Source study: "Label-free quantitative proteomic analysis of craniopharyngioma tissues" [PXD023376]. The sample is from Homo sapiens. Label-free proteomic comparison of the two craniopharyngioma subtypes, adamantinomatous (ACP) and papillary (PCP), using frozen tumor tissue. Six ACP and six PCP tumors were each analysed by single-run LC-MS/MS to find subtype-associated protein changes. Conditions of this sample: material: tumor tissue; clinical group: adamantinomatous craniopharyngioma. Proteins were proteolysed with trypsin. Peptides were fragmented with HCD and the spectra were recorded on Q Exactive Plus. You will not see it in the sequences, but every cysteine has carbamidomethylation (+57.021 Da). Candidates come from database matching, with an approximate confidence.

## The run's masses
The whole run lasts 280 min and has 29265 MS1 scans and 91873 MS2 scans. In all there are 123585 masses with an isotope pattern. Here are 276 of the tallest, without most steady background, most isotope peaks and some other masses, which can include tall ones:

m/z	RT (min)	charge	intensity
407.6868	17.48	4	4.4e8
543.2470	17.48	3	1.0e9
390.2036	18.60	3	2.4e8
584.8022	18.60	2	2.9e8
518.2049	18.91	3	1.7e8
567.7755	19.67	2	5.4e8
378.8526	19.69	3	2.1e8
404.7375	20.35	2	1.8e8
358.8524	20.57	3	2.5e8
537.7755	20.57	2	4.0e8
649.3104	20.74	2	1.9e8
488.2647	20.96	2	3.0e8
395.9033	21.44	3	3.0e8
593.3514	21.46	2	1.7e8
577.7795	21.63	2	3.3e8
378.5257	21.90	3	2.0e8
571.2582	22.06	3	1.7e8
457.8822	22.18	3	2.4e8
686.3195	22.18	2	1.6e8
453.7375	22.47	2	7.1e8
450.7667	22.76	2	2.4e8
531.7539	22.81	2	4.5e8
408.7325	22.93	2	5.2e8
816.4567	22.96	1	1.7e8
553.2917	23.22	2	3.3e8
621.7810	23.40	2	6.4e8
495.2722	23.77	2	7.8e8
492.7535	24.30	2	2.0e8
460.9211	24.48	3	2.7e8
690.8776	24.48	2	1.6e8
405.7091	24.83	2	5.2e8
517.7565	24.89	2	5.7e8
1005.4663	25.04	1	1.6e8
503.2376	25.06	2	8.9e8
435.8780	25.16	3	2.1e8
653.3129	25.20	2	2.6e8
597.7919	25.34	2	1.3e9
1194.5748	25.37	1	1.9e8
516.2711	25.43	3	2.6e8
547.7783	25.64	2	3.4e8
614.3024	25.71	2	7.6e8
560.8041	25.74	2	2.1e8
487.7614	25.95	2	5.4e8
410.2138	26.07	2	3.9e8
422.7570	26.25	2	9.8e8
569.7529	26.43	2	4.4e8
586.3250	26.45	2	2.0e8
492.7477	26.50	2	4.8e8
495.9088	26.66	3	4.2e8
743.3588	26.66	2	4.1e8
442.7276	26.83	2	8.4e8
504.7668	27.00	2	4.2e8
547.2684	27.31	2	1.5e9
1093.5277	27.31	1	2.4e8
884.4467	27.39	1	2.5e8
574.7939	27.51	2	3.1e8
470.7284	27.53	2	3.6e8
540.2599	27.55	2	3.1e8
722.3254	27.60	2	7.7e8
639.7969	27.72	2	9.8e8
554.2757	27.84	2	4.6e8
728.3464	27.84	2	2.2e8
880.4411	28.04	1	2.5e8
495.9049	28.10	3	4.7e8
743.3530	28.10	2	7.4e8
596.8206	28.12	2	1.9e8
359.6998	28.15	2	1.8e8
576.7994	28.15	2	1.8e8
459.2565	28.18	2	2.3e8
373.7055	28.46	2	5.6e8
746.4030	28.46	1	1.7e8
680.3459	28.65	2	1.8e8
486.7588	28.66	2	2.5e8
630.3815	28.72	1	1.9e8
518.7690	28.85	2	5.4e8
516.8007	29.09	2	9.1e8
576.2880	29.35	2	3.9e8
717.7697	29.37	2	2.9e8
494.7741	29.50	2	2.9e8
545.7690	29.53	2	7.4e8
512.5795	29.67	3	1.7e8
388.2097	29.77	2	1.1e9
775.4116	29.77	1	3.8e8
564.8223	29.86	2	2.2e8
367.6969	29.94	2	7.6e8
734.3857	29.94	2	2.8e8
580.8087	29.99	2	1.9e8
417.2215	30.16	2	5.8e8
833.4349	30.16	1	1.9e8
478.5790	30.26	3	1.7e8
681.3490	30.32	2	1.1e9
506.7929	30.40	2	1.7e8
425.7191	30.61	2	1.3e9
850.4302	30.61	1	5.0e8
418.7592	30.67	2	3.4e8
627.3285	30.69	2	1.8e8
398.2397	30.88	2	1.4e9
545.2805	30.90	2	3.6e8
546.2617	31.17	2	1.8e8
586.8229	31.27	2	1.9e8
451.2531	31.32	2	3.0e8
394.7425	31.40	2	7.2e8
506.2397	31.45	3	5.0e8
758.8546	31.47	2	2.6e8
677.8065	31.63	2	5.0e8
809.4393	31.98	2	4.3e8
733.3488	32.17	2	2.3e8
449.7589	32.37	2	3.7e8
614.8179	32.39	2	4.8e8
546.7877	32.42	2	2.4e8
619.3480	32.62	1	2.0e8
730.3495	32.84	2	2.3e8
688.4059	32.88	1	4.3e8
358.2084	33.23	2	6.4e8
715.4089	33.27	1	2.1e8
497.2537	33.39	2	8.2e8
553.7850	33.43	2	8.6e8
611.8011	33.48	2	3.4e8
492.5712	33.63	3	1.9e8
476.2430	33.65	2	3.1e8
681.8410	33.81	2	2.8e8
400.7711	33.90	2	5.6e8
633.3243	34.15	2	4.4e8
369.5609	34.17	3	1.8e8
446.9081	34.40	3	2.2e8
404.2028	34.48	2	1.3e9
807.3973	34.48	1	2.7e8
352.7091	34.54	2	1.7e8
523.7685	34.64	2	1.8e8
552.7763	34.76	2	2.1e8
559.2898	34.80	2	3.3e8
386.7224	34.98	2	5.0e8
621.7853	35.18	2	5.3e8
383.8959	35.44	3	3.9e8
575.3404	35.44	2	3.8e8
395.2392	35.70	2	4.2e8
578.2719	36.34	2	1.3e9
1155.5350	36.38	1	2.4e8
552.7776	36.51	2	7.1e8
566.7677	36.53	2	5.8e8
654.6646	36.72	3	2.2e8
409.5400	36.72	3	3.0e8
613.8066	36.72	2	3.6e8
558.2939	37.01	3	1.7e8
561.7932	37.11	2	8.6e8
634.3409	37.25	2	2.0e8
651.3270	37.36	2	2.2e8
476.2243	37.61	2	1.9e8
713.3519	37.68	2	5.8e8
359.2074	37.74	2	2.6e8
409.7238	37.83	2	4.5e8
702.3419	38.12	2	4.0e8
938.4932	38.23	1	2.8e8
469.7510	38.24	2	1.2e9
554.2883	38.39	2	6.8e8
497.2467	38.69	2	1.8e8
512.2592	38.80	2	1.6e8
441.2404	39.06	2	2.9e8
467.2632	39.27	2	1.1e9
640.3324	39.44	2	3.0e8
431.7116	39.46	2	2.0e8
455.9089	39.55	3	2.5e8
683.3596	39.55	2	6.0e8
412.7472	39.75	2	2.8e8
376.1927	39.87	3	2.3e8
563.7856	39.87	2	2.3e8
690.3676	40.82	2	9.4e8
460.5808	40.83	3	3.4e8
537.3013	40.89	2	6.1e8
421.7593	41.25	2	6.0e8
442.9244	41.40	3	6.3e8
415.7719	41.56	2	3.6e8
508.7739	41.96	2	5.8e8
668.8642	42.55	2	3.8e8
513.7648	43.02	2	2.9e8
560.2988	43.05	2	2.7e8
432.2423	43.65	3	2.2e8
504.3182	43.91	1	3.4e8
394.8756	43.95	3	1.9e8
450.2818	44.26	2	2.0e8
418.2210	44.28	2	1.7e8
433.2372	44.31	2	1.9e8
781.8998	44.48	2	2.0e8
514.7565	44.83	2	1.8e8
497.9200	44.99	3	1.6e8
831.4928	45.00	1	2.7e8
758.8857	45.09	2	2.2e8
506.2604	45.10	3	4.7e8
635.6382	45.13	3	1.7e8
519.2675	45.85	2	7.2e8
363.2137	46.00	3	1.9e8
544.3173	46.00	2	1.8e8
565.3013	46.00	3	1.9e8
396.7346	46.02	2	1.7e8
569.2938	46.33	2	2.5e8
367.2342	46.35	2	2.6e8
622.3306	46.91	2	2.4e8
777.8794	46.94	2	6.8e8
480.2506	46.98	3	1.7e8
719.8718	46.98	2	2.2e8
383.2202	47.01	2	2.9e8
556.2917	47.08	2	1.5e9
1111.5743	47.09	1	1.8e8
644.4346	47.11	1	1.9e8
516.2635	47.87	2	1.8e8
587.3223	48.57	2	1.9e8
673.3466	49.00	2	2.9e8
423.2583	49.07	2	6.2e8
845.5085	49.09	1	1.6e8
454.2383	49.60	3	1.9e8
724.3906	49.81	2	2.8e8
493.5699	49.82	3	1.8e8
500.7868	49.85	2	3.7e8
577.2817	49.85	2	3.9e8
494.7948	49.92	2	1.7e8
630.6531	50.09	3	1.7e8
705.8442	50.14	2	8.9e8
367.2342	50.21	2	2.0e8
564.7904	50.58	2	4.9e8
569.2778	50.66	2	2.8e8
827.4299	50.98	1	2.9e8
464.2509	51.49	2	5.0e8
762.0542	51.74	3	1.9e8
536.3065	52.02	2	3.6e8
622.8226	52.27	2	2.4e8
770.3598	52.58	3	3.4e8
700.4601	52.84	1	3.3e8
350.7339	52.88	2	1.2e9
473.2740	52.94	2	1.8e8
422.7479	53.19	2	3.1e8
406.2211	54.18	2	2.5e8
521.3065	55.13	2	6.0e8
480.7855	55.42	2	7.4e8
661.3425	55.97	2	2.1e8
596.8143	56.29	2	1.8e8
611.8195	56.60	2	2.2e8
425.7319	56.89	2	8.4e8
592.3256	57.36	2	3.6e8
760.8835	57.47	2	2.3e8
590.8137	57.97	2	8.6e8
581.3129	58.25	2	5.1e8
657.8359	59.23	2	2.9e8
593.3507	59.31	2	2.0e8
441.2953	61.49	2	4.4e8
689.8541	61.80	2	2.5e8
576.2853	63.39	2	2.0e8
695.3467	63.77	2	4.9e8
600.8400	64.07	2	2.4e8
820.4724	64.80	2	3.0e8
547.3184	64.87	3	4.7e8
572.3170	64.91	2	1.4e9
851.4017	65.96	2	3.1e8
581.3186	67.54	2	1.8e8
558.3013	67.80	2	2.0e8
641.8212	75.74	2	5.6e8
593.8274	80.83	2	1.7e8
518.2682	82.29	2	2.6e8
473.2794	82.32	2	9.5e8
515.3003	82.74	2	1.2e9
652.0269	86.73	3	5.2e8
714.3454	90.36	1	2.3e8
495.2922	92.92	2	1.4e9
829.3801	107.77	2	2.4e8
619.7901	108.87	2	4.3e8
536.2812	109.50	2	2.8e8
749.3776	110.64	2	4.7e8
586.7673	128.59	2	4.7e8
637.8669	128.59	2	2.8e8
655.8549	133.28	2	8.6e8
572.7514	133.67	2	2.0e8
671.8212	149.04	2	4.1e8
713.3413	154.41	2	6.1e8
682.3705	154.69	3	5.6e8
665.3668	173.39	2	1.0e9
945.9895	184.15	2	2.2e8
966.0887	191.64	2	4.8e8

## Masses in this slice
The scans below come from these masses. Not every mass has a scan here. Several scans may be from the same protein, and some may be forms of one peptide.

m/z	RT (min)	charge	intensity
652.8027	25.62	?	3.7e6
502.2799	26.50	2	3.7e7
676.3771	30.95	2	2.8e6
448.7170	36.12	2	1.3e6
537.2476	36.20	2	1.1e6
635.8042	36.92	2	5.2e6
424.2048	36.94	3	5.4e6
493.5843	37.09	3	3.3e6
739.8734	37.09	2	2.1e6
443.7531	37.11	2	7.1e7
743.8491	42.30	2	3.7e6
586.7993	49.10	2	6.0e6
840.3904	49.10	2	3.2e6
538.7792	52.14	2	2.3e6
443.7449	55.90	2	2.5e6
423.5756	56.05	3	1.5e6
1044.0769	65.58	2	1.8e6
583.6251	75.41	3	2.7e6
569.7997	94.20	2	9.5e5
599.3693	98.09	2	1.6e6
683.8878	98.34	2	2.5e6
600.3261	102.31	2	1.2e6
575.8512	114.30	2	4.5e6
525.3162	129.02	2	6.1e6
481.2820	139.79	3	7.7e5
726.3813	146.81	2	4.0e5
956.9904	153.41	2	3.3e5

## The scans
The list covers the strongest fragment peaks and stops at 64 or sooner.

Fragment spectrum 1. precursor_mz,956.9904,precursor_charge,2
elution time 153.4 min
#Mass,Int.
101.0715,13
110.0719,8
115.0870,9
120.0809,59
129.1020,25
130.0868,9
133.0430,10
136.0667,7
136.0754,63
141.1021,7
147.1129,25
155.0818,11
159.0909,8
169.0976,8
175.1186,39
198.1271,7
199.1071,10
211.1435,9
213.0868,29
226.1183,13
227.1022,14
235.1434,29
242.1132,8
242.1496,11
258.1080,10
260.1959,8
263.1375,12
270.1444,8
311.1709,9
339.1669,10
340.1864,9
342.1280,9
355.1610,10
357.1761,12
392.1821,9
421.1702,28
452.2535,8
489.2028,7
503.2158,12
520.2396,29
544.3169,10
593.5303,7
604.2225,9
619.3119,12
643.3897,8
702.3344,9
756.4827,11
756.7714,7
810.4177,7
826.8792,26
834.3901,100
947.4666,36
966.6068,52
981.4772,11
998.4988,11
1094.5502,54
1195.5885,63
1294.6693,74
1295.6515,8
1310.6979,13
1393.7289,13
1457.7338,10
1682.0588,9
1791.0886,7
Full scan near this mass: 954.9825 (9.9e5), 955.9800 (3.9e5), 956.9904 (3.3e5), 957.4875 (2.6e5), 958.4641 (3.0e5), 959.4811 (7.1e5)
Best candidate: VYEQVVTFLPAYACPR - 90%
Source protein: Long-chain fatty acid transport protein 6 (SLC27A6, Q9Y2P4)
Peak assignments:
101.0715 → imm(Q)
120.0809 → imm(F)
133.0430 → imm(C(cam))
136.0754 → imm(Y)
141.1021 → internal PA-CO
169.0976 → internal PA
175.1186 → y1
211.1435 → internal LP
235.1434 → a2
258.1080 → internal EQ
263.1375 → b2
339.1669 → internal EQV-H2O
357.1761 → internal EQV
392.1821 → b3
421.1702 → internal YEQ
503.2158 → b4-NH3
520.2396 → b4
619.3119 → b5
834.3901 → y7
947.4666 → y8
1094.5502 → y9
1195.5885 → y10
1294.6693 → y11
1393.7289 → y12

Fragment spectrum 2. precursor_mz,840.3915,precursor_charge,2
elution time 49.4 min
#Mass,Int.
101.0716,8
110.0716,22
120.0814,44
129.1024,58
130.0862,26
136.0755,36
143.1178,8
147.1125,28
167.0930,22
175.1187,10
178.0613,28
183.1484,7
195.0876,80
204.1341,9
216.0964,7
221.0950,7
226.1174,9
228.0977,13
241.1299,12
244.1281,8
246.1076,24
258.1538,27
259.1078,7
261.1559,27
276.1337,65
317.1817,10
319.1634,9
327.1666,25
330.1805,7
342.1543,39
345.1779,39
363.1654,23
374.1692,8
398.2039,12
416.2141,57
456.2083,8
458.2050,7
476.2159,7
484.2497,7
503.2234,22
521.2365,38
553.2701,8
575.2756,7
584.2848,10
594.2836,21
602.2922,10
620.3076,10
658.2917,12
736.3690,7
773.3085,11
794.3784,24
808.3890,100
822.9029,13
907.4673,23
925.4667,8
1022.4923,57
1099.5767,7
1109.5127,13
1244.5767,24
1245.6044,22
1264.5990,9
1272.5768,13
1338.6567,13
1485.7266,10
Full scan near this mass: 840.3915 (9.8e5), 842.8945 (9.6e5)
Best candidate: TRPEFYLN(deam)SYM(ox)NK - 99%
Source protein: Collagen alpha-3(VI) chain (COL6A3, P12111)
Peak assignments:
120.0814 → imm(F)
129.1024 → y1-H2O
130.0862 → y1-NH3
136.0755 → imm(Y)
147.1125 → y1
241.1299 → b2-NH3
244.1281 → y2-NH3
258.1538 → b2
261.1559 → y2
374.1692 → internal PEF
484.2497 → b4
594.2836 → y5-CH4SO
658.2917 → y5
773.3085 → y6
794.3784 → b6
808.3890 → precursor-CH4SO++
907.4673 → b7
1022.4923 → b8
1109.5127 → b9
1272.5768 → b10

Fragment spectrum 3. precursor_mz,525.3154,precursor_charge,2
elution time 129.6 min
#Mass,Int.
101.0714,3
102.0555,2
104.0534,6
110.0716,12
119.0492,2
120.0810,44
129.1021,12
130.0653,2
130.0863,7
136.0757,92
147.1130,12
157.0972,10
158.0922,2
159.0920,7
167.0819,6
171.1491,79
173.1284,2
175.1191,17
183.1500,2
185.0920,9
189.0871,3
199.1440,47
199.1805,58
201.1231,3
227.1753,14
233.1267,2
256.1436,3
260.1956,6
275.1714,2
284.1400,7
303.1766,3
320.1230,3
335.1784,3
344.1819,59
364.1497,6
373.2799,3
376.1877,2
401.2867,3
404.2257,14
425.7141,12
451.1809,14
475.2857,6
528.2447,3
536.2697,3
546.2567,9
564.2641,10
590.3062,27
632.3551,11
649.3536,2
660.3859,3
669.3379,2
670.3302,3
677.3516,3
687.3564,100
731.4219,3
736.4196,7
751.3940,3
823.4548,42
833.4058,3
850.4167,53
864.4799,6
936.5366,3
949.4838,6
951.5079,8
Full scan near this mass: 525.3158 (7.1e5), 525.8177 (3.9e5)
Best candidate: LLSTFDLIK - 99%
Source protein: Long-chain fatty acid transport protein 6 (SLC27A6, Q9Y2P4)
Peak assignments:
120.0810 → imm(F)
129.1021 → y1-H2O
130.0863 → y1-NH3
147.1130 → y1
199.1805 → a2
227.1753 → b2
260.1956 → y2
364.1497 → internal TFD
373.2799 → y3
376.1877 → internal FDL
451.1809 → internal STFD
649.3536 → a6
677.3516 → b6
736.4196 → y6
823.4548 → y7
936.5366 → y8

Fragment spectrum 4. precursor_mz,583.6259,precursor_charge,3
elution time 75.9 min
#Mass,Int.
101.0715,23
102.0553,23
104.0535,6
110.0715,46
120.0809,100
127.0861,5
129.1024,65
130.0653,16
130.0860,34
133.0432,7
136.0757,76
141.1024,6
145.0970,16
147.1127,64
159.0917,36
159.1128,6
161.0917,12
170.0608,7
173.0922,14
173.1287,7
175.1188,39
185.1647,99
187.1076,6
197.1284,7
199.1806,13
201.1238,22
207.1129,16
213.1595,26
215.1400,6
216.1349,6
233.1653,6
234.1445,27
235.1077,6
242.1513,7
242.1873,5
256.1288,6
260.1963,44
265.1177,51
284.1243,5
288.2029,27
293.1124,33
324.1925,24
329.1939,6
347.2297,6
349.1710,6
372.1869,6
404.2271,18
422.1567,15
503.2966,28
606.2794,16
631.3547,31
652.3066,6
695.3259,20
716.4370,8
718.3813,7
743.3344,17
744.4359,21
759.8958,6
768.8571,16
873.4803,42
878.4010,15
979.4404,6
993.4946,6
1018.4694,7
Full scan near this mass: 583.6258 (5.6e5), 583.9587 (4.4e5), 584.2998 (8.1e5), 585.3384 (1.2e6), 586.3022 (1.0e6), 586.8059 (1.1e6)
Best candidate: IVFSGNLFQHQEDSK - 99%
Source protein: Protein Niban 2 (NIBAN2, Q96TA1)
Peak assignments:
101.0715 → imm(Q)
102.0553 → imm(E)
110.0715 → imm(H)
120.0809 → imm(F)
129.1024 → y1-H2O
130.0860 → y1-NH3
147.1127 → y1
185.1647 → a2
213.1595 → b2
216.1349 → y2-H2O
234.1445 → y2
349.1710 → y3
372.1869 → internal SGNL
606.2794 → y5
695.3259 → y12++
743.3344 → y6
768.8571 → y13++

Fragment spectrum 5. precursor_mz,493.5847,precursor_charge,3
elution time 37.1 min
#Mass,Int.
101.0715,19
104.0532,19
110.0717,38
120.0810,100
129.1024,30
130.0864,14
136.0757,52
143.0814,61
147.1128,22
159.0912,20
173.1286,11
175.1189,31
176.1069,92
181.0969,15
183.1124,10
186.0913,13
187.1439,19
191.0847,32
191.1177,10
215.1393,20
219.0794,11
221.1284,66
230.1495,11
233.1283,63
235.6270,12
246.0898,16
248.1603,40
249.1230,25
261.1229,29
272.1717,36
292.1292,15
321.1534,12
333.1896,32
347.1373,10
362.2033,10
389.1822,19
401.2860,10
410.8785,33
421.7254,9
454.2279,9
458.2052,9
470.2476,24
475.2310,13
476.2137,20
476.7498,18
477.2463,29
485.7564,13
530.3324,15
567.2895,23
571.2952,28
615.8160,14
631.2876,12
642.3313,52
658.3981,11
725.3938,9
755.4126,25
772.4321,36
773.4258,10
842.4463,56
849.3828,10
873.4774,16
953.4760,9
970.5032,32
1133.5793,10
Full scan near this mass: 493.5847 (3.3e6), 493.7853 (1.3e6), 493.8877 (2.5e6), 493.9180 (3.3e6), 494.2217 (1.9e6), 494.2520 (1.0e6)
Best candidate: FTPYQSIATHSAR - 99%
Source protein: Thrombospondin-type laminin G domain and EAR repeat-containing protein (TSPEAR, Q8WU66)
Peak assignments:
101.0715 → imm(Q)
110.0717 → imm(H)
120.0810 → imm(F)
136.0757 → imm(Y)
175.1189 → y1
221.1284 → a2
233.1283 → internal PY-CO
235.6270 → y4++
249.1230 → b2
261.1229 → internal PY
292.1292 → internal YQ
333.1896 → y3
389.1822 → internal PYQ
410.8785 → y11+++
421.7254 → y8++
470.2476 → y4
476.2137 → internal PYQS
476.7498 → y9-H2O++
477.2463 → y9-NH3++
485.7564 → y9++
567.2895 → y10++
571.2952 → y5
615.8160 → y11++
642.3313 → y6
755.4126 → y7
842.4463 → y8
953.4760 → y9-NH3
970.5032 → y9
1133.5793 → y10

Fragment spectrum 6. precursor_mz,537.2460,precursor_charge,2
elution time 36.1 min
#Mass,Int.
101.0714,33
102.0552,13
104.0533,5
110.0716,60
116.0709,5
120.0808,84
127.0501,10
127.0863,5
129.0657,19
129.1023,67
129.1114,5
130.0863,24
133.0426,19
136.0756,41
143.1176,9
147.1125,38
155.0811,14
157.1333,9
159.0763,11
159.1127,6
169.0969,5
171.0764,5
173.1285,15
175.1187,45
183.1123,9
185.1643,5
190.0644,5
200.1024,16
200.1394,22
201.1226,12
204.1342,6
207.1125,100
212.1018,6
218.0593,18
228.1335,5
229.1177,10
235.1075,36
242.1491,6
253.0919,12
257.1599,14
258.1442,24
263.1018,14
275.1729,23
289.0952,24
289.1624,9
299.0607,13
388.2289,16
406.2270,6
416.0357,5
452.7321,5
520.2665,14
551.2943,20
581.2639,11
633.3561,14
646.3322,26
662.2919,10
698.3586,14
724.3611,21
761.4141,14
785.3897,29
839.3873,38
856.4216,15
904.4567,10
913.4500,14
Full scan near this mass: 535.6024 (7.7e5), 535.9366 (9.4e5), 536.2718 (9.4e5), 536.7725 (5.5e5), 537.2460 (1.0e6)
Best candidate: CGASFYVNR - 99%
Source protein: Isoform 8 of SUN domain-containing protein 1 (SUN1, O94901-9) (or a close relative)
Peak assignments:
120.0808 → imm(F)
129.1114 → imm(R)
133.0426 → a1
136.0756 → imm(Y)
175.1187 → y1
190.0644 → a2
218.0593 → b2
289.0952 → b3
289.1624 → y2
388.2289 → y3
551.2943 → y4
698.3586 → y5
785.3897 → y6
856.4216 → y7
913.4500 → y8

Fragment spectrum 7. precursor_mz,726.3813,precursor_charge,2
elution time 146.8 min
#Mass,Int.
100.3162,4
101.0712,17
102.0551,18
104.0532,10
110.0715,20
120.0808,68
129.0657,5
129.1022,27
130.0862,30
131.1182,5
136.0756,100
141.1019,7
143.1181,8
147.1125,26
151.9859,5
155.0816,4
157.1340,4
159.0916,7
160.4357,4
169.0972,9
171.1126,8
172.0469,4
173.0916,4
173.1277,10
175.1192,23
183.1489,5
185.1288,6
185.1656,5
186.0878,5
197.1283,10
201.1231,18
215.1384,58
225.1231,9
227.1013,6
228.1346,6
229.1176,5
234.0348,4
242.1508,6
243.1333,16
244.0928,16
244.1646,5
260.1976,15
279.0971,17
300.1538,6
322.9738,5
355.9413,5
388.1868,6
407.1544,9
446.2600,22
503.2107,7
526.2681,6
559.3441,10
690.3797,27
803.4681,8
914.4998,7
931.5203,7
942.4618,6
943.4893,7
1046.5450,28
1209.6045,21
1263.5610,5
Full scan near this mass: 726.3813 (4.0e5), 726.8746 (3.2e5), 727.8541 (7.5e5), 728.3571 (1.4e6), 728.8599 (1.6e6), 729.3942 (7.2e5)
Best candidate: ELYDQIMLGEIK - 90%
Source protein: Long-chain fatty acid transport protein 6 (SLC27A6, Q9Y2P4)
Peak assignments:
101.0712 → imm(Q)
102.0551 → a1
104.0532 → imm(M)
129.1022 → y1-H2O
130.0862 → y1-NH3
136.0756 → imm(Y)
143.1181 → internal LG-CO
147.1125 → y1
171.1126 → internal LG
215.1384 → a2
225.1231 → b2-H2O
242.1508 → internal QI
243.1333 → b2
244.0928 → internal DQ
260.1976 → y2
279.0971 → internal YD
300.1538 → internal LGE
388.1868 → b3-H2O
407.1544 → internal YDQ
446.2600 → y4
503.2107 → b4-H2O
559.3441 → y5
690.3797 → y6
803.4681 → y7
914.4998 → y8-NH3
931.5203 → y8
1046.5450 → y9
1209.6045 → y10

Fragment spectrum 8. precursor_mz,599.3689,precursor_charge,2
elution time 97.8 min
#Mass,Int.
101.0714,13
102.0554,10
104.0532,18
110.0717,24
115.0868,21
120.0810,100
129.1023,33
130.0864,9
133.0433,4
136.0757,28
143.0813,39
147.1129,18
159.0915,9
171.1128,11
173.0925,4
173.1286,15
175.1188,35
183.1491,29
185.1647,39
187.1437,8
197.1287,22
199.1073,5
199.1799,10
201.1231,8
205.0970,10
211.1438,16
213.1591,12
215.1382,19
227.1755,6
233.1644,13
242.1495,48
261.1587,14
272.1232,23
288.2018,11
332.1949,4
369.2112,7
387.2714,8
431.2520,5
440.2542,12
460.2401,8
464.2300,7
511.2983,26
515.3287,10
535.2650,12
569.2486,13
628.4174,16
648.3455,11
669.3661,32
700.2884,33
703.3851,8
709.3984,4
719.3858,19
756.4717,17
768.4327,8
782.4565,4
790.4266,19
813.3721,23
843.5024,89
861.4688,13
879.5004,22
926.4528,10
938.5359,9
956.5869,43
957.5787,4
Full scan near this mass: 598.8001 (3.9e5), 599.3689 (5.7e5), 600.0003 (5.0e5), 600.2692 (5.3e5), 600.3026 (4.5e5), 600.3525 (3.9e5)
Best candidate: AAVISQLQVLR - 99%
Source protein: Long-chain fatty acid transport protein 6 (SLC27A6, Q9Y2P4)
Peak assignments:
101.0714 → imm(Q)
115.0868 → a2
143.0813 → b2
175.1188 → y1
242.1495 → b3
288.2018 → y2
387.2714 → y3
515.3287 → y4
628.4174 → y5
756.4717 → y6
843.5024 → y7
956.5869 → y8

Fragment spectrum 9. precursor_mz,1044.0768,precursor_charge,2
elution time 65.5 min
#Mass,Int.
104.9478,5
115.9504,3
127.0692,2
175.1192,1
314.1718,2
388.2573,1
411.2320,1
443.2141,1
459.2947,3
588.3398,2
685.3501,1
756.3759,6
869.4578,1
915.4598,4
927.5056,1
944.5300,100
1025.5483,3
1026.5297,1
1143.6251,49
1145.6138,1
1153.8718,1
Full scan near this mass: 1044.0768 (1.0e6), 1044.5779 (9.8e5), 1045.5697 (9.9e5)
Best candidate: no reliable match

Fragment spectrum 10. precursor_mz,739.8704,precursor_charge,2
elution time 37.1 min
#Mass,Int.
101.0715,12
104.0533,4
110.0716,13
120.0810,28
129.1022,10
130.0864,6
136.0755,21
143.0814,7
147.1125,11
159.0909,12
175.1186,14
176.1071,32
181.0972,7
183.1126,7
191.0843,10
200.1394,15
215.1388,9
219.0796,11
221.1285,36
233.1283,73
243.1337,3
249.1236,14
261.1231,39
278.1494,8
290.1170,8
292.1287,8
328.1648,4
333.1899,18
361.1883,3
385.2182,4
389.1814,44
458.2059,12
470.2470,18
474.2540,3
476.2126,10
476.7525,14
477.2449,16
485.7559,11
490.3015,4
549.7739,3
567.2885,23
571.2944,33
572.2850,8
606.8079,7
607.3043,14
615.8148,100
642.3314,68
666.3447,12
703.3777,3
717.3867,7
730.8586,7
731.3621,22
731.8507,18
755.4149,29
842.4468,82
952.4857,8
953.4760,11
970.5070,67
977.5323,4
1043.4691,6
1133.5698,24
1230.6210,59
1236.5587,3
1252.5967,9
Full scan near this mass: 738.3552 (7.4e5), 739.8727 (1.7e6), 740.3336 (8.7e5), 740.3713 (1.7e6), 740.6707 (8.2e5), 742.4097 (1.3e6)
Same neutral mass as scan 5, at another charge and at about the same time. Shared peaks include that scan's y6, y7, y8, y9, y9++, y10, y10++ and y11++.
Best candidate: FTPYQSIATHSAR - 99%
Source protein: Thrombospondin-type laminin G domain and EAR repeat-containing protein (TSPEAR, Q8WU66)
Peak assignments:
101.0715 → imm(Q)
110.0716 → imm(H)
120.0810 → imm(F)
136.0755 → imm(Y)
175.1186 → y1
221.1285 → a2
233.1283 → internal PY-CO
249.1236 → b2
261.1231 → internal PY
292.1287 → internal YQ
328.1648 → b3-H2O
333.1899 → y3
389.1814 → internal PYQ
470.2470 → y4
476.2126 → internal PYQS
476.7525 → y9-H2O++
477.2449 → y9-NH3++
485.7559 → y9++
567.2885 → y10++
571.2944 → y5
606.8079 → y11-H2O++
607.3043 → y11-NH3++
615.8148 → y11++
642.3314 → y6
666.3447 → y12++
731.3621 → precursor-NH3++
755.4149 → y7
842.4468 → y8
953.4760 → y9-NH3
970.5070 → y9
1133.5698 → y10
1230.6210 → y11

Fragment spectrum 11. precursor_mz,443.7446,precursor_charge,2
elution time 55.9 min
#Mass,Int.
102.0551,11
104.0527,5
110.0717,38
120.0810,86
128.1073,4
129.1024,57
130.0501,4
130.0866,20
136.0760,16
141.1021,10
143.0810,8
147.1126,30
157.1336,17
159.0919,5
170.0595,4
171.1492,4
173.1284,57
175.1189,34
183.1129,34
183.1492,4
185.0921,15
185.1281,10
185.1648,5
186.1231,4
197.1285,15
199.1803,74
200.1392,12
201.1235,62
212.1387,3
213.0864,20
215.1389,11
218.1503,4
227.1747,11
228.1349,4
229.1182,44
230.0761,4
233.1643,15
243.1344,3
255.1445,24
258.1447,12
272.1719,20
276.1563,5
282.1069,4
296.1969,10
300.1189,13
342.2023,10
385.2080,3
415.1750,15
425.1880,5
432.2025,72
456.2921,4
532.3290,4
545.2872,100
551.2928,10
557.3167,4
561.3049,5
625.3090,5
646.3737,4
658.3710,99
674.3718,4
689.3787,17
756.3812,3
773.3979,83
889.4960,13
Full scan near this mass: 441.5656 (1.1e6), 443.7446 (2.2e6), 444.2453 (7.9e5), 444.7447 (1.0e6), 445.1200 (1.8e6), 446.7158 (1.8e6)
Best candidate: LDIICPR - 50%; or LDLLCPR - 50%
The I/L forms fit the peaks equally well.
Source protein: Ephrin-B1 (EFNB1, P98172) (or a close relative)
Peak assignments for the leading candidate:
175.1189 → y1
199.1803 → internal II-CO
201.1235 → a2
227.1747 → internal II
229.1182 → b2
255.1445 → y2-NH3
272.1719 → y2
342.2023 → b3
415.1750 → y3-NH3
432.2025 → y3
545.2872 → y4
658.3710 → y5
773.3979 → y6

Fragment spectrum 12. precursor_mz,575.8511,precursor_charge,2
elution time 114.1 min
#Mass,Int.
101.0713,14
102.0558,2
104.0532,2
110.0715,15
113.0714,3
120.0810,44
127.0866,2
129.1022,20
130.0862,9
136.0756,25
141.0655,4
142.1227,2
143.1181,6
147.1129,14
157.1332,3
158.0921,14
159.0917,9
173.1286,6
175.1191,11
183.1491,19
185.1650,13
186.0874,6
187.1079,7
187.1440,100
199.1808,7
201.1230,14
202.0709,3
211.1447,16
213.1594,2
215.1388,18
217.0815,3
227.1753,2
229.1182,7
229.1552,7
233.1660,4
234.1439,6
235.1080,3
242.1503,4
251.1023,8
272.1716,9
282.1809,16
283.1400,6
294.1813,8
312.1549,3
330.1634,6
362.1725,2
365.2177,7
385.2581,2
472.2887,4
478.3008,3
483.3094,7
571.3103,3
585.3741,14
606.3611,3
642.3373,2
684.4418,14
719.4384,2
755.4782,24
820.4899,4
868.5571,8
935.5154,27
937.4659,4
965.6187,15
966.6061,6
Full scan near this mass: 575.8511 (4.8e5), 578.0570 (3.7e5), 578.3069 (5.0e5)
Best candidate: NAPLAVLSIPR - 99%
Source protein: Thrombospondin-type laminin G domain and EAR repeat-containing protein (TSPEAR, Q8WU66)
Peak assignments:
158.0921 → a2
175.1191 → y1
186.0874 → b2
272.1716 → y2
282.1809 → internal APL
283.1400 → b3
385.2581 → y3
472.2887 → y4
483.3094 → y9++
585.3741 → y5
684.4418 → y6
755.4782 → y7
868.5571 → y8
965.6187 → y9
Apparently also in the isolation window: TLDTIQLAFK (2+), giving y1 147.1129, b2 215.1388, y2 294.1813, b3 330.1634, y3 365.2177, y4 478.3008, y5 606.3611, y7 820.4899, y8 935.5154

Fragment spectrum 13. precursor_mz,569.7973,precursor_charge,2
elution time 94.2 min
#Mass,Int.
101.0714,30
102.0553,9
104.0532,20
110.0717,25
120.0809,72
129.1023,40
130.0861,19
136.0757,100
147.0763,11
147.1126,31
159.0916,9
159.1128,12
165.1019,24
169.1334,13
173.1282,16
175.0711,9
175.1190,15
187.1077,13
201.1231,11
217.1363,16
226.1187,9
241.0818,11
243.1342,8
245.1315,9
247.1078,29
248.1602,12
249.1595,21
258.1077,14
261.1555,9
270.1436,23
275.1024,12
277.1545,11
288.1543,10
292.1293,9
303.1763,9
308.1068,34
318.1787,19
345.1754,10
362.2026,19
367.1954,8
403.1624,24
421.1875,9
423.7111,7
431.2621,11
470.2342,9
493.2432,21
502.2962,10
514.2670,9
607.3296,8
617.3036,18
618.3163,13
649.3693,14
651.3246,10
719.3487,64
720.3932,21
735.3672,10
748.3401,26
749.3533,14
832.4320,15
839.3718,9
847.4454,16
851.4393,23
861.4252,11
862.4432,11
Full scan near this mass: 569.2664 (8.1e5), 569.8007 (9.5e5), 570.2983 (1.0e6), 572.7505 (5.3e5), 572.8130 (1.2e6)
Best candidate: SSIMAFAIGNK - 99%
Source protein: Collagen alpha-3(VI) chain (COL6A3, P12111)
Peak assignments:
104.0532 → imm(M)
120.0809 → imm(F)
129.1023 → y1-H2O
130.0861 → y1-NH3
147.0763 → a2
147.1126 → y1
175.0711 → b2
261.1555 → y2
270.1436 → b3-H2O
288.1543 → b3
318.1787 → y3
421.1875 → internal MAFA
431.2621 → y4
502.2962 → y5
649.3693 → y6
720.3932 → y7
851.4393 → y8

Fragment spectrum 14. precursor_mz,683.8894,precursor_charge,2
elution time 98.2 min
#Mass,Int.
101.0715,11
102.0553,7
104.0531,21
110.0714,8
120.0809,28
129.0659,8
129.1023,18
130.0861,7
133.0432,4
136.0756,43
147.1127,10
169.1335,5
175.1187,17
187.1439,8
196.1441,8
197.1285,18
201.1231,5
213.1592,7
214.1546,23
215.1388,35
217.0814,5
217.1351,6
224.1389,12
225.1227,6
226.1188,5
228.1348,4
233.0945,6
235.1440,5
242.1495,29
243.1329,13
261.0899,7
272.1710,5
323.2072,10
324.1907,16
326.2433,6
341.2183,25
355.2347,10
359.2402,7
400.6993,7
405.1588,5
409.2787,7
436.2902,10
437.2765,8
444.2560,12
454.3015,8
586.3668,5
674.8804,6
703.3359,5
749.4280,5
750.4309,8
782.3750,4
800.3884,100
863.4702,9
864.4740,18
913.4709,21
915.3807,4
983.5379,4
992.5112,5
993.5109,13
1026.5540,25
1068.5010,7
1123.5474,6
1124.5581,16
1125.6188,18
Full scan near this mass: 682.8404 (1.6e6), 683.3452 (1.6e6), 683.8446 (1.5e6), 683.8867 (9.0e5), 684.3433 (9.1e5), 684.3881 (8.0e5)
Best candidate: QLVLLPGSDATPR - 99%
Source protein: Thrombospondin-type laminin G domain and EAR repeat-containing protein (TSPEAR, Q8WU66)
Peak assignments:
101.0715 → a1
175.1187 → y1
213.1592 → internal LV
214.1546 → a2
224.1389 → b2-H2O
225.1227 → b2-NH3
242.1495 → b2
272.1710 → y2
323.2072 → b3-H2O
324.1907 → b3-NH3
326.2433 → internal LVL
341.2183 → b3
400.6993 → y8++
436.2902 → b4-H2O
437.2765 → b4-NH3
444.2560 → y4
454.3015 → b4
674.8804 → precursor-H2O++
703.3359 → y7
782.3750 → y8-H2O
800.3884 → y8
913.4709 → y9
1026.5540 → y10
1125.6188 → y11
Apparently also in the isolation window: EIMENYNIALR (2+), giving b2 243.1329, y3 359.2402, y5 586.3668, y6 749.4280, y7 863.4702, y8 992.5112, y9 1123.5474

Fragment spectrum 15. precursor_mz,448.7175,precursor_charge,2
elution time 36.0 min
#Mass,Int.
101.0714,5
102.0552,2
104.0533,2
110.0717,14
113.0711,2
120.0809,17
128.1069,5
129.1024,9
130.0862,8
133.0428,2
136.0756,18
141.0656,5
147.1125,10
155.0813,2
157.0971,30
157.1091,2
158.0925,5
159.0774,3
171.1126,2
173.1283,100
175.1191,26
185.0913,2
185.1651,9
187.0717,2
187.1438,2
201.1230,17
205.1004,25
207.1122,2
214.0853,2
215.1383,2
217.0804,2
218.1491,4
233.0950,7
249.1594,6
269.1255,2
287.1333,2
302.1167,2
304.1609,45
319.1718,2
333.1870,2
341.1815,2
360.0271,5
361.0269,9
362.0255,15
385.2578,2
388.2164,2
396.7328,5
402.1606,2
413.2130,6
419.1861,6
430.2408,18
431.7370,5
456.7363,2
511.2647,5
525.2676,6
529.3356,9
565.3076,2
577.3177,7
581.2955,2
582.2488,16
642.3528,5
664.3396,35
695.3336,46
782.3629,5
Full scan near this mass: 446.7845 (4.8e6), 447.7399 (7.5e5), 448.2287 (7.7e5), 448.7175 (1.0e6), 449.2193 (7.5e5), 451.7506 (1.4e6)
Best candidate: TMSFPASR - 99%
Source protein: Thrombospondin-type laminin G domain and EAR repeat-containing protein (TSPEAR, Q8WU66)
Peak assignments:
104.0533 → imm(M)
120.0809 → imm(F)
157.1091 → y1-H2O
158.0925 → y1-NH3
175.1191 → y1
205.1004 → a2
207.1122 → y4-NH3++
233.0950 → b2
302.1167 → b3-H2O
333.1870 → y3
413.2130 → y4-NH3
430.2408 → y4
664.3396 → y6

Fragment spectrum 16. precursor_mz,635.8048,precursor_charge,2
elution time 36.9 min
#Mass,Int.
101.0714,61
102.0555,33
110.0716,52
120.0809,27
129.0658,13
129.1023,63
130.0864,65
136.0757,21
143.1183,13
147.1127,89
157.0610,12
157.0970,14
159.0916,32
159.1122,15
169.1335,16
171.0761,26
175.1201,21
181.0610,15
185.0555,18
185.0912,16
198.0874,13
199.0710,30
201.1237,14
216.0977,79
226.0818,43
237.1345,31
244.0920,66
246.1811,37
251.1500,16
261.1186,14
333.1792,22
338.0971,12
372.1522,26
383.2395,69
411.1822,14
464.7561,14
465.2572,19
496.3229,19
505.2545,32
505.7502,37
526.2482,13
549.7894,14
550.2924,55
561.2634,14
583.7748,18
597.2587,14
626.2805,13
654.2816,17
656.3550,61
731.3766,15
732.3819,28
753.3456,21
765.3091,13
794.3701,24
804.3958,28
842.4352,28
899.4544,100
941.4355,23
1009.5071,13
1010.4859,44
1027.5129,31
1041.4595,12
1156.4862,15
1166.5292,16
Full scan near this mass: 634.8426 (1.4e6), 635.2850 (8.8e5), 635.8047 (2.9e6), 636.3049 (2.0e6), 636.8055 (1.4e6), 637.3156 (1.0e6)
Best candidate: NEQGWCIHVK - 99%
Source protein: Long-chain fatty acid transport protein 6 (SLC27A6, Q9Y2P4)
Peak assignments:
101.0714 → imm(Q)
102.0555 → imm(E)
110.0716 → imm(H)
129.1023 → y1-H2O
130.0864 → y1-NH3
147.1127 → y1
159.0916 → imm(W)
216.0977 → a2
226.0818 → b2-H2O
237.1345 → internal HV
244.0920 → b2
246.1811 → y2
251.1500 → internal IH
372.1522 → b3
383.2395 → y3
411.1822 → internal CIH
496.3229 → y4
505.7502 → y8-NH3++
597.2587 → internal WCIH
656.3550 → y5
842.4352 → y6
899.4544 → y7
1010.4859 → y8-NH3
1027.5129 → y8

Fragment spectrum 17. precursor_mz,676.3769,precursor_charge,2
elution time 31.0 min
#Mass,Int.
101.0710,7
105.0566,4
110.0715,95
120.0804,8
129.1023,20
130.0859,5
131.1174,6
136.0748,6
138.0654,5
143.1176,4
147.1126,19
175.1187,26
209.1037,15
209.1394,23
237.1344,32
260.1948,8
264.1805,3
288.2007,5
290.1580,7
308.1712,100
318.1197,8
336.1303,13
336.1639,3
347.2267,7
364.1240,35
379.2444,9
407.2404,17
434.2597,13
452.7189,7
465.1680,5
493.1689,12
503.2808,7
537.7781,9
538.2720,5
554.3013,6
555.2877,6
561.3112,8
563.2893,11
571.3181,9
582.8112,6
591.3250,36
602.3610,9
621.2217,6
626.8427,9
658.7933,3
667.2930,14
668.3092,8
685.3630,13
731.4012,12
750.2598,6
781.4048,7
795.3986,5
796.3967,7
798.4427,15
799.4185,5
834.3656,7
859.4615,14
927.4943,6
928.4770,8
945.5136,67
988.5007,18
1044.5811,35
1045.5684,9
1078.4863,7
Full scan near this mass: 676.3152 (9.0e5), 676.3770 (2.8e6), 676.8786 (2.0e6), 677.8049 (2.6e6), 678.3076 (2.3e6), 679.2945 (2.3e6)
Best candidate: VAHVFLNHSSLK - 99%
Source protein: Long-chain fatty acid transport protein 6 (SLC27A6, Q9Y2P4)
Peak assignments:
110.0715 → imm(H)
120.0804 → imm(F)
129.1023 → y1-H2O
130.0859 → y1-NH3
143.1176 → a2
147.1126 → y1
209.1037 → internal AH
209.1394 → internal HV-CO
237.1344 → internal HV
260.1948 → y2
290.1580 → b3-H2O
308.1712 → b3
347.2267 → y3
379.2444 → a4
407.2404 → b4
434.2597 → y4
537.7781 → b10-H2O++
538.2720 → b10-NH3++
554.3013 → b5
571.3181 → y5
582.8112 → y10-NH3++
591.3250 → y10++
626.8427 → y11++
685.3630 → y6
798.4427 → y7
927.4943 → y8-H2O
928.4770 → y8-NH3
945.5136 → y8
988.5007 → b9-NH3
1044.5811 → y9

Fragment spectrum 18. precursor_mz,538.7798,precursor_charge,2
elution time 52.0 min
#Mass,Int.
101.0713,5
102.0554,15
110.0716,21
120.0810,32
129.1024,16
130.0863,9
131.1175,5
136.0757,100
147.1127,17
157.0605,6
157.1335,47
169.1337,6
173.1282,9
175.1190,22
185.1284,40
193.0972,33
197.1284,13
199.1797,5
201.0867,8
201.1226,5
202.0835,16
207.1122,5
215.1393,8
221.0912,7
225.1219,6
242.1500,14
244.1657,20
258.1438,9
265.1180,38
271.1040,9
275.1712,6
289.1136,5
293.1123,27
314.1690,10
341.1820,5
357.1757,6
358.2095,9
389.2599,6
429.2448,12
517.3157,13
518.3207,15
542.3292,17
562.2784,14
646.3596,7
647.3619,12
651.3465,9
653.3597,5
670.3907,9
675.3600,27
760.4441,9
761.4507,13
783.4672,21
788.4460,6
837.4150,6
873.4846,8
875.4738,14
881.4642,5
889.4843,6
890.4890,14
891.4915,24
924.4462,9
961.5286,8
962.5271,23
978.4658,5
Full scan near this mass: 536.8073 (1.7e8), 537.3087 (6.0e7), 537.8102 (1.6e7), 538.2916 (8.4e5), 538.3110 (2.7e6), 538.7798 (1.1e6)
Best candidate: SNSLLNCIR - 90%
Source protein: Long-chain fatty acid transport protein 6 (SLC27A6, Q9Y2P4)
Peak assignments:
175.1190 → y1
202.0835 → b2
271.1040 → b3-H2O
289.1136 → b3
429.2448 → y7-H2O++
562.2784 → y4
675.3600 → y5
788.4460 → y6
875.4738 → y7
Apparently also in the isolation window: YELQLANPK (2+), giving y1 147.1127, y2 244.1657, b2 293.1123, y3 358.2095, y5 542.3292, y6 670.3907, y7 783.4672

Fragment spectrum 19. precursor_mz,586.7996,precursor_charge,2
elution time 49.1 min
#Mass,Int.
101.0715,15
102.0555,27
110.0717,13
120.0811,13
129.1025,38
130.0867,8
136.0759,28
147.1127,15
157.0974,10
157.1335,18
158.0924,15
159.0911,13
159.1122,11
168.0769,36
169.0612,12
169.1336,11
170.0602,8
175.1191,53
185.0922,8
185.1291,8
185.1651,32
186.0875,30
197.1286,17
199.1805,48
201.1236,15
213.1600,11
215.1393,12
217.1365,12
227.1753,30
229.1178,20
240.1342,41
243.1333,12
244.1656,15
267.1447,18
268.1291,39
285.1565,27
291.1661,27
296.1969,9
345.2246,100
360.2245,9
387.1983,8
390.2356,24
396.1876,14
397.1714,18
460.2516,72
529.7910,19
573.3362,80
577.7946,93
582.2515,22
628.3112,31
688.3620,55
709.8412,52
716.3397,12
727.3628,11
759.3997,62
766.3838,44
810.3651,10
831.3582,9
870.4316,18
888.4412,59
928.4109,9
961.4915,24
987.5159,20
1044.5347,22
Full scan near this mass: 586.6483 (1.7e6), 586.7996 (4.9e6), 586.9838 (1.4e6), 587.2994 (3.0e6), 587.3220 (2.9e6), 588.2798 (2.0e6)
Best candidate: QGVEADIN(deam)GLR - 99%
Source protein: Keratin, type I cytoskeletal 15 (KRT15, P19012) (or a close relative)
Peak assignments:
101.0715 → a1
102.0555 → imm(E)
129.1025 → internal GV-CO
157.0974 → internal GV
158.0924 → a2
168.0769 → b2-H2O
169.0612 → b2-NH3
175.1191 → y1
186.0875 → b2
201.1236 → internal VE-CO
229.1178 → internal VE
267.1447 → b3-H2O
268.1291 → b3-NH3
285.1565 → b3
345.2246 → y3
396.1876 → b4-H2O
397.1714 → b4-NH3
460.2516 → y4
573.3362 → y5
577.7946 → precursor-H2O++
582.2515 → b6-H2O
688.3620 → y6
759.3997 → y7
810.3651 → b8-H2O
870.4316 → y8-H2O
888.4412 → y8
987.5159 → y9
1044.5347 → y10

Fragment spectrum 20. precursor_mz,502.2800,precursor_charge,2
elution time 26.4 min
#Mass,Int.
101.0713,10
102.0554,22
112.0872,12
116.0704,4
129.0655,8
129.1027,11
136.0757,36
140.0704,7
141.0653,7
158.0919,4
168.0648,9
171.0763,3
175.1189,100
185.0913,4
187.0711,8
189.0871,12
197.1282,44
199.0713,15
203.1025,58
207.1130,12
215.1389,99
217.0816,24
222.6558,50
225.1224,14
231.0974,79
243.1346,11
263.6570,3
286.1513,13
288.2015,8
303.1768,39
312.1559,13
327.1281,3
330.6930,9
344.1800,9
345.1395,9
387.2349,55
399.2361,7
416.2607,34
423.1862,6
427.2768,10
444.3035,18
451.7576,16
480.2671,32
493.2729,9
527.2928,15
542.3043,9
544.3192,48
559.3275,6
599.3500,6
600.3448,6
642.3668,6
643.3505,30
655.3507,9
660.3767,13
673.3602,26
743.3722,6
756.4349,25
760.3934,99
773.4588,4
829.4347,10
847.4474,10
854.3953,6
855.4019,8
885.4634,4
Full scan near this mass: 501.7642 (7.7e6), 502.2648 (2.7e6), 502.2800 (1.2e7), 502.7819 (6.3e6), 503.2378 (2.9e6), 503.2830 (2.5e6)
Best candidate: TEITDLRR - 98%
Source protein: Keratin, type I cytoskeletal 15 (KRT15, P19012) (or a close relative)
Peak assignments:
102.0554 → imm(E)
112.0872 → imm(R-NH3)
158.0919 → y1-NH3
175.1189 → y1
203.1025 → a2
231.0974 → b2
330.6930 → y5++
344.1800 → b3
387.2349 → y6++
427.2768 → y3-NH3
444.3035 → y3
451.7576 → y7++
493.2729 → precursor-H2O++
542.3043 → y4-NH3
559.3275 → y4
642.3668 → y5-H2O
643.3505 → y5-NH3
660.3767 → y5
756.4349 → y6-NH3
773.4588 → y6
829.4347 → b7
Apparently also in the isolation window: ELSEQIQR (2+), giving b2 243.1346, y2 303.1768, y3 416.2607, y4 544.3192, y5 673.3602, y6 760.3934

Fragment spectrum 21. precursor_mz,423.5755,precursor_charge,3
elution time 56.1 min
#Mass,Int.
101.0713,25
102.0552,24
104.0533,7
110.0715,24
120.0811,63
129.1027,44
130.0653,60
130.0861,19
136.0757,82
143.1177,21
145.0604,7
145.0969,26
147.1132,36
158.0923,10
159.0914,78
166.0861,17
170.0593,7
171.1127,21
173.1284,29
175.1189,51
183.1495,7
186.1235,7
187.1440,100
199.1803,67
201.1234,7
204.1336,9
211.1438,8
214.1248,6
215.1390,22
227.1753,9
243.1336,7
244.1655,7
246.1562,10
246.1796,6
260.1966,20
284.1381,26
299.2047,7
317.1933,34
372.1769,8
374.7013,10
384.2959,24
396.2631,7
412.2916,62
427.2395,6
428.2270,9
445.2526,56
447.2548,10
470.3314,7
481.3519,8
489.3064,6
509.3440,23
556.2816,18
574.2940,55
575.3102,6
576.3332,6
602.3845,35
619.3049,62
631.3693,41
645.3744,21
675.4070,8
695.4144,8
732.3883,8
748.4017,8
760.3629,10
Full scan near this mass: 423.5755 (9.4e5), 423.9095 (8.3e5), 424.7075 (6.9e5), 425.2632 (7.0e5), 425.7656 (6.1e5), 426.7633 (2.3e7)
Best candidate: KGLIPWEQAAR - 99%
Source protein: Epiplakin (EPPK1, P58107)
Peak assignments:
101.0713 → imm(Q)
102.0552 → imm(E)
158.0923 → y1-NH3
159.0914 → imm(W)
175.1189 → y1
186.1235 → b2
246.1562 → y2
299.2047 → b3
317.1933 → y3
372.1769 → y6-NH3++
384.2959 → a4
412.2916 → b4
427.2395 → y4-H2O
428.2270 → y4-NH3
445.2526 → y4
481.3519 → a5
509.3440 → b5
556.2816 → y5-H2O
574.2940 → y5

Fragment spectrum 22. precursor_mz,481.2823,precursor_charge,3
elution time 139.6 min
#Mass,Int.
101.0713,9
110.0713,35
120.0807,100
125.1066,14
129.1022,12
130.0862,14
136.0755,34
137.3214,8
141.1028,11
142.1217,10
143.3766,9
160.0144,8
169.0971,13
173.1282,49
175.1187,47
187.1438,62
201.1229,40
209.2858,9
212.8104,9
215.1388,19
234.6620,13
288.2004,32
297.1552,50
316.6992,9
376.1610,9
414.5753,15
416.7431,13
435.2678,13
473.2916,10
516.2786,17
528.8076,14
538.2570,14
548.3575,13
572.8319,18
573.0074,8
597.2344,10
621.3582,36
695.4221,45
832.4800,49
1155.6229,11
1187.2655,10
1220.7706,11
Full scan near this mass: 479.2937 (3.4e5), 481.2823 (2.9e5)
Best candidate: LSPAQLHFLFLR - 99%
Source protein: Thrombospondin-type laminin G domain and EAR repeat-containing protein (TSPEAR, Q8WU66)
Peak assignments:
101.0713 → imm(Q)
110.0713 → imm(H)
120.0807 → imm(F)
141.1028 → internal PA-CO
169.0971 → internal PA
173.1282 → a2
175.1187 → y1
201.1229 → b2
288.2004 → y2
297.1552 → internal PAQ
414.5753 → y10+++
416.7431 → y6++
435.2678 → y3
473.2916 → y7++
528.8076 → y8-NH3++
548.3575 → y4
572.8319 → y9++
621.3582 → y10++
695.4221 → y5
832.4800 → y6

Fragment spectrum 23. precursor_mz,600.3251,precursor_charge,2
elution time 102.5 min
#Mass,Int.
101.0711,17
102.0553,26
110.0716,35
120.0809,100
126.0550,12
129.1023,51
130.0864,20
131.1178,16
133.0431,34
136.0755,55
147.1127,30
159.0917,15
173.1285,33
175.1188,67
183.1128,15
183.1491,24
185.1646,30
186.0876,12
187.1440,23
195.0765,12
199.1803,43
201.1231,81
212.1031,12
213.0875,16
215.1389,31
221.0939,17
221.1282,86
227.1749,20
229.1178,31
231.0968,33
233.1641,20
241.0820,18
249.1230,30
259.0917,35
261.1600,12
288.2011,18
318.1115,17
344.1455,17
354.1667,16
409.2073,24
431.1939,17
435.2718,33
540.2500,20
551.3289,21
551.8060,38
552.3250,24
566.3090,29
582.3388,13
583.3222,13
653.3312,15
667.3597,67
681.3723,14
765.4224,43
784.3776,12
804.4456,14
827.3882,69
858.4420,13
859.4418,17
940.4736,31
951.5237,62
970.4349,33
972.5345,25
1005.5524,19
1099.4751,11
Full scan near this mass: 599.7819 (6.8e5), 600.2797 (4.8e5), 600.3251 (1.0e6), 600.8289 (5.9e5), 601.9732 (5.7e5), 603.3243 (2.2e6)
Best candidate: TFSVNSIIYR - 90%
Source protein: Thrombospondin-type laminin G domain and EAR repeat-containing protein (TSPEAR, Q8WU66)
Peak assignments:
120.0809 → imm(F)
136.0755 → imm(Y)
175.1188 → y1
221.1282 → a2
249.1230 → b2
765.4224 → y6
951.5237 → y8

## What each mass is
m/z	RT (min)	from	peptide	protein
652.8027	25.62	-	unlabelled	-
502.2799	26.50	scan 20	TEITDLRR	KRT15 (or a close relative)
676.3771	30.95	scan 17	VAHVFLNHSSLK	SLC27A6
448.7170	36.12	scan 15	TMSFPASR	TSPEAR
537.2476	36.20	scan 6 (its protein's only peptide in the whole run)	CGASFYVNR	SUN1 (or a close relative) (rests on one peptide)
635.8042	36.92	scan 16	NEQGWCIHVK	SLC27A6
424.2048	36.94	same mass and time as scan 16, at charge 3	NEQGWCIHVK	SLC27A6
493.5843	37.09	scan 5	FTPYQSIATHSAR	TSPEAR
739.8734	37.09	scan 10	FTPYQSIATHSAR	TSPEAR
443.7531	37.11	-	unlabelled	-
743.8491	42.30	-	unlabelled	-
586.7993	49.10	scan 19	QGVEADIN(deam)GLR	KRT15 (or a close relative)
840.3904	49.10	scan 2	TRPEFYLN(deam)SYM(ox)NK	COL6A3
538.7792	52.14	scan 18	SNSLLNCIR	SLC27A6
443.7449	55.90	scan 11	LDIICPR (I or L uncertain)	EFNB1 (or a close relative)
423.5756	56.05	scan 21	KGLIPWEQAAR	EPPK1
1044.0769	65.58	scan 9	unlabelled	-
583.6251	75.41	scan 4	IVFSGNLFQHQEDSK	NIBAN2
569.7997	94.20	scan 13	SSIMAFAIGNK	COL6A3
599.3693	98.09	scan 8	AAVISQLQVLR	SLC27A6
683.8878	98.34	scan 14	QLVLLPGSDATPR	TSPEAR
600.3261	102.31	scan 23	TFSVNSIIYR	TSPEAR
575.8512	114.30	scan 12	NAPLAVLSIPR	TSPEAR
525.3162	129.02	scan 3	LLSTFDLIK	SLC27A6
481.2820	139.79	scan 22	LSPAQLHFLFLR	TSPEAR
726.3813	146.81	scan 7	ELYDQIMLGEIK	SLC27A6
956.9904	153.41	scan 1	VYEQVVTFLPAYACPR	SLC27A6

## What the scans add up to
- Scans 1, 3, 7, 8, 16, 17 and 18: 7 peptides of Long-chain fatty acid transport protein 6 (SLC27A6, Q9Y2P4). These scans cover residues 92-103, 141-149, 233-243, 389-397, 408-417, 541-556 and 607-618 of its 619 residues.
- Scans 2 and 13: 2 peptides of Collagen alpha-3(VI) chain (COL6A3, P12111). These scans cover residues 575-585 and 1076-1088 of its 3177 residues.
- Scans 5, 10, 12, 14, 15, 22 and 23: 6 peptides of Thrombospondin-type laminin G domain and EAR repeat-containing protein (TSPEAR, Q8WU66). These scans cover residues 68-75, 123-134, 216-228, 234-244, 413-425 and 610-619 of its 669 residues.
- Scans 19 and 20: 2 peptides of Keratin, type I cytoskeletal 15 (KRT15, P19012). These scans cover residues 203-213 and 320-327 of its 456 residues. 1 of the peptides could also come from a close relative.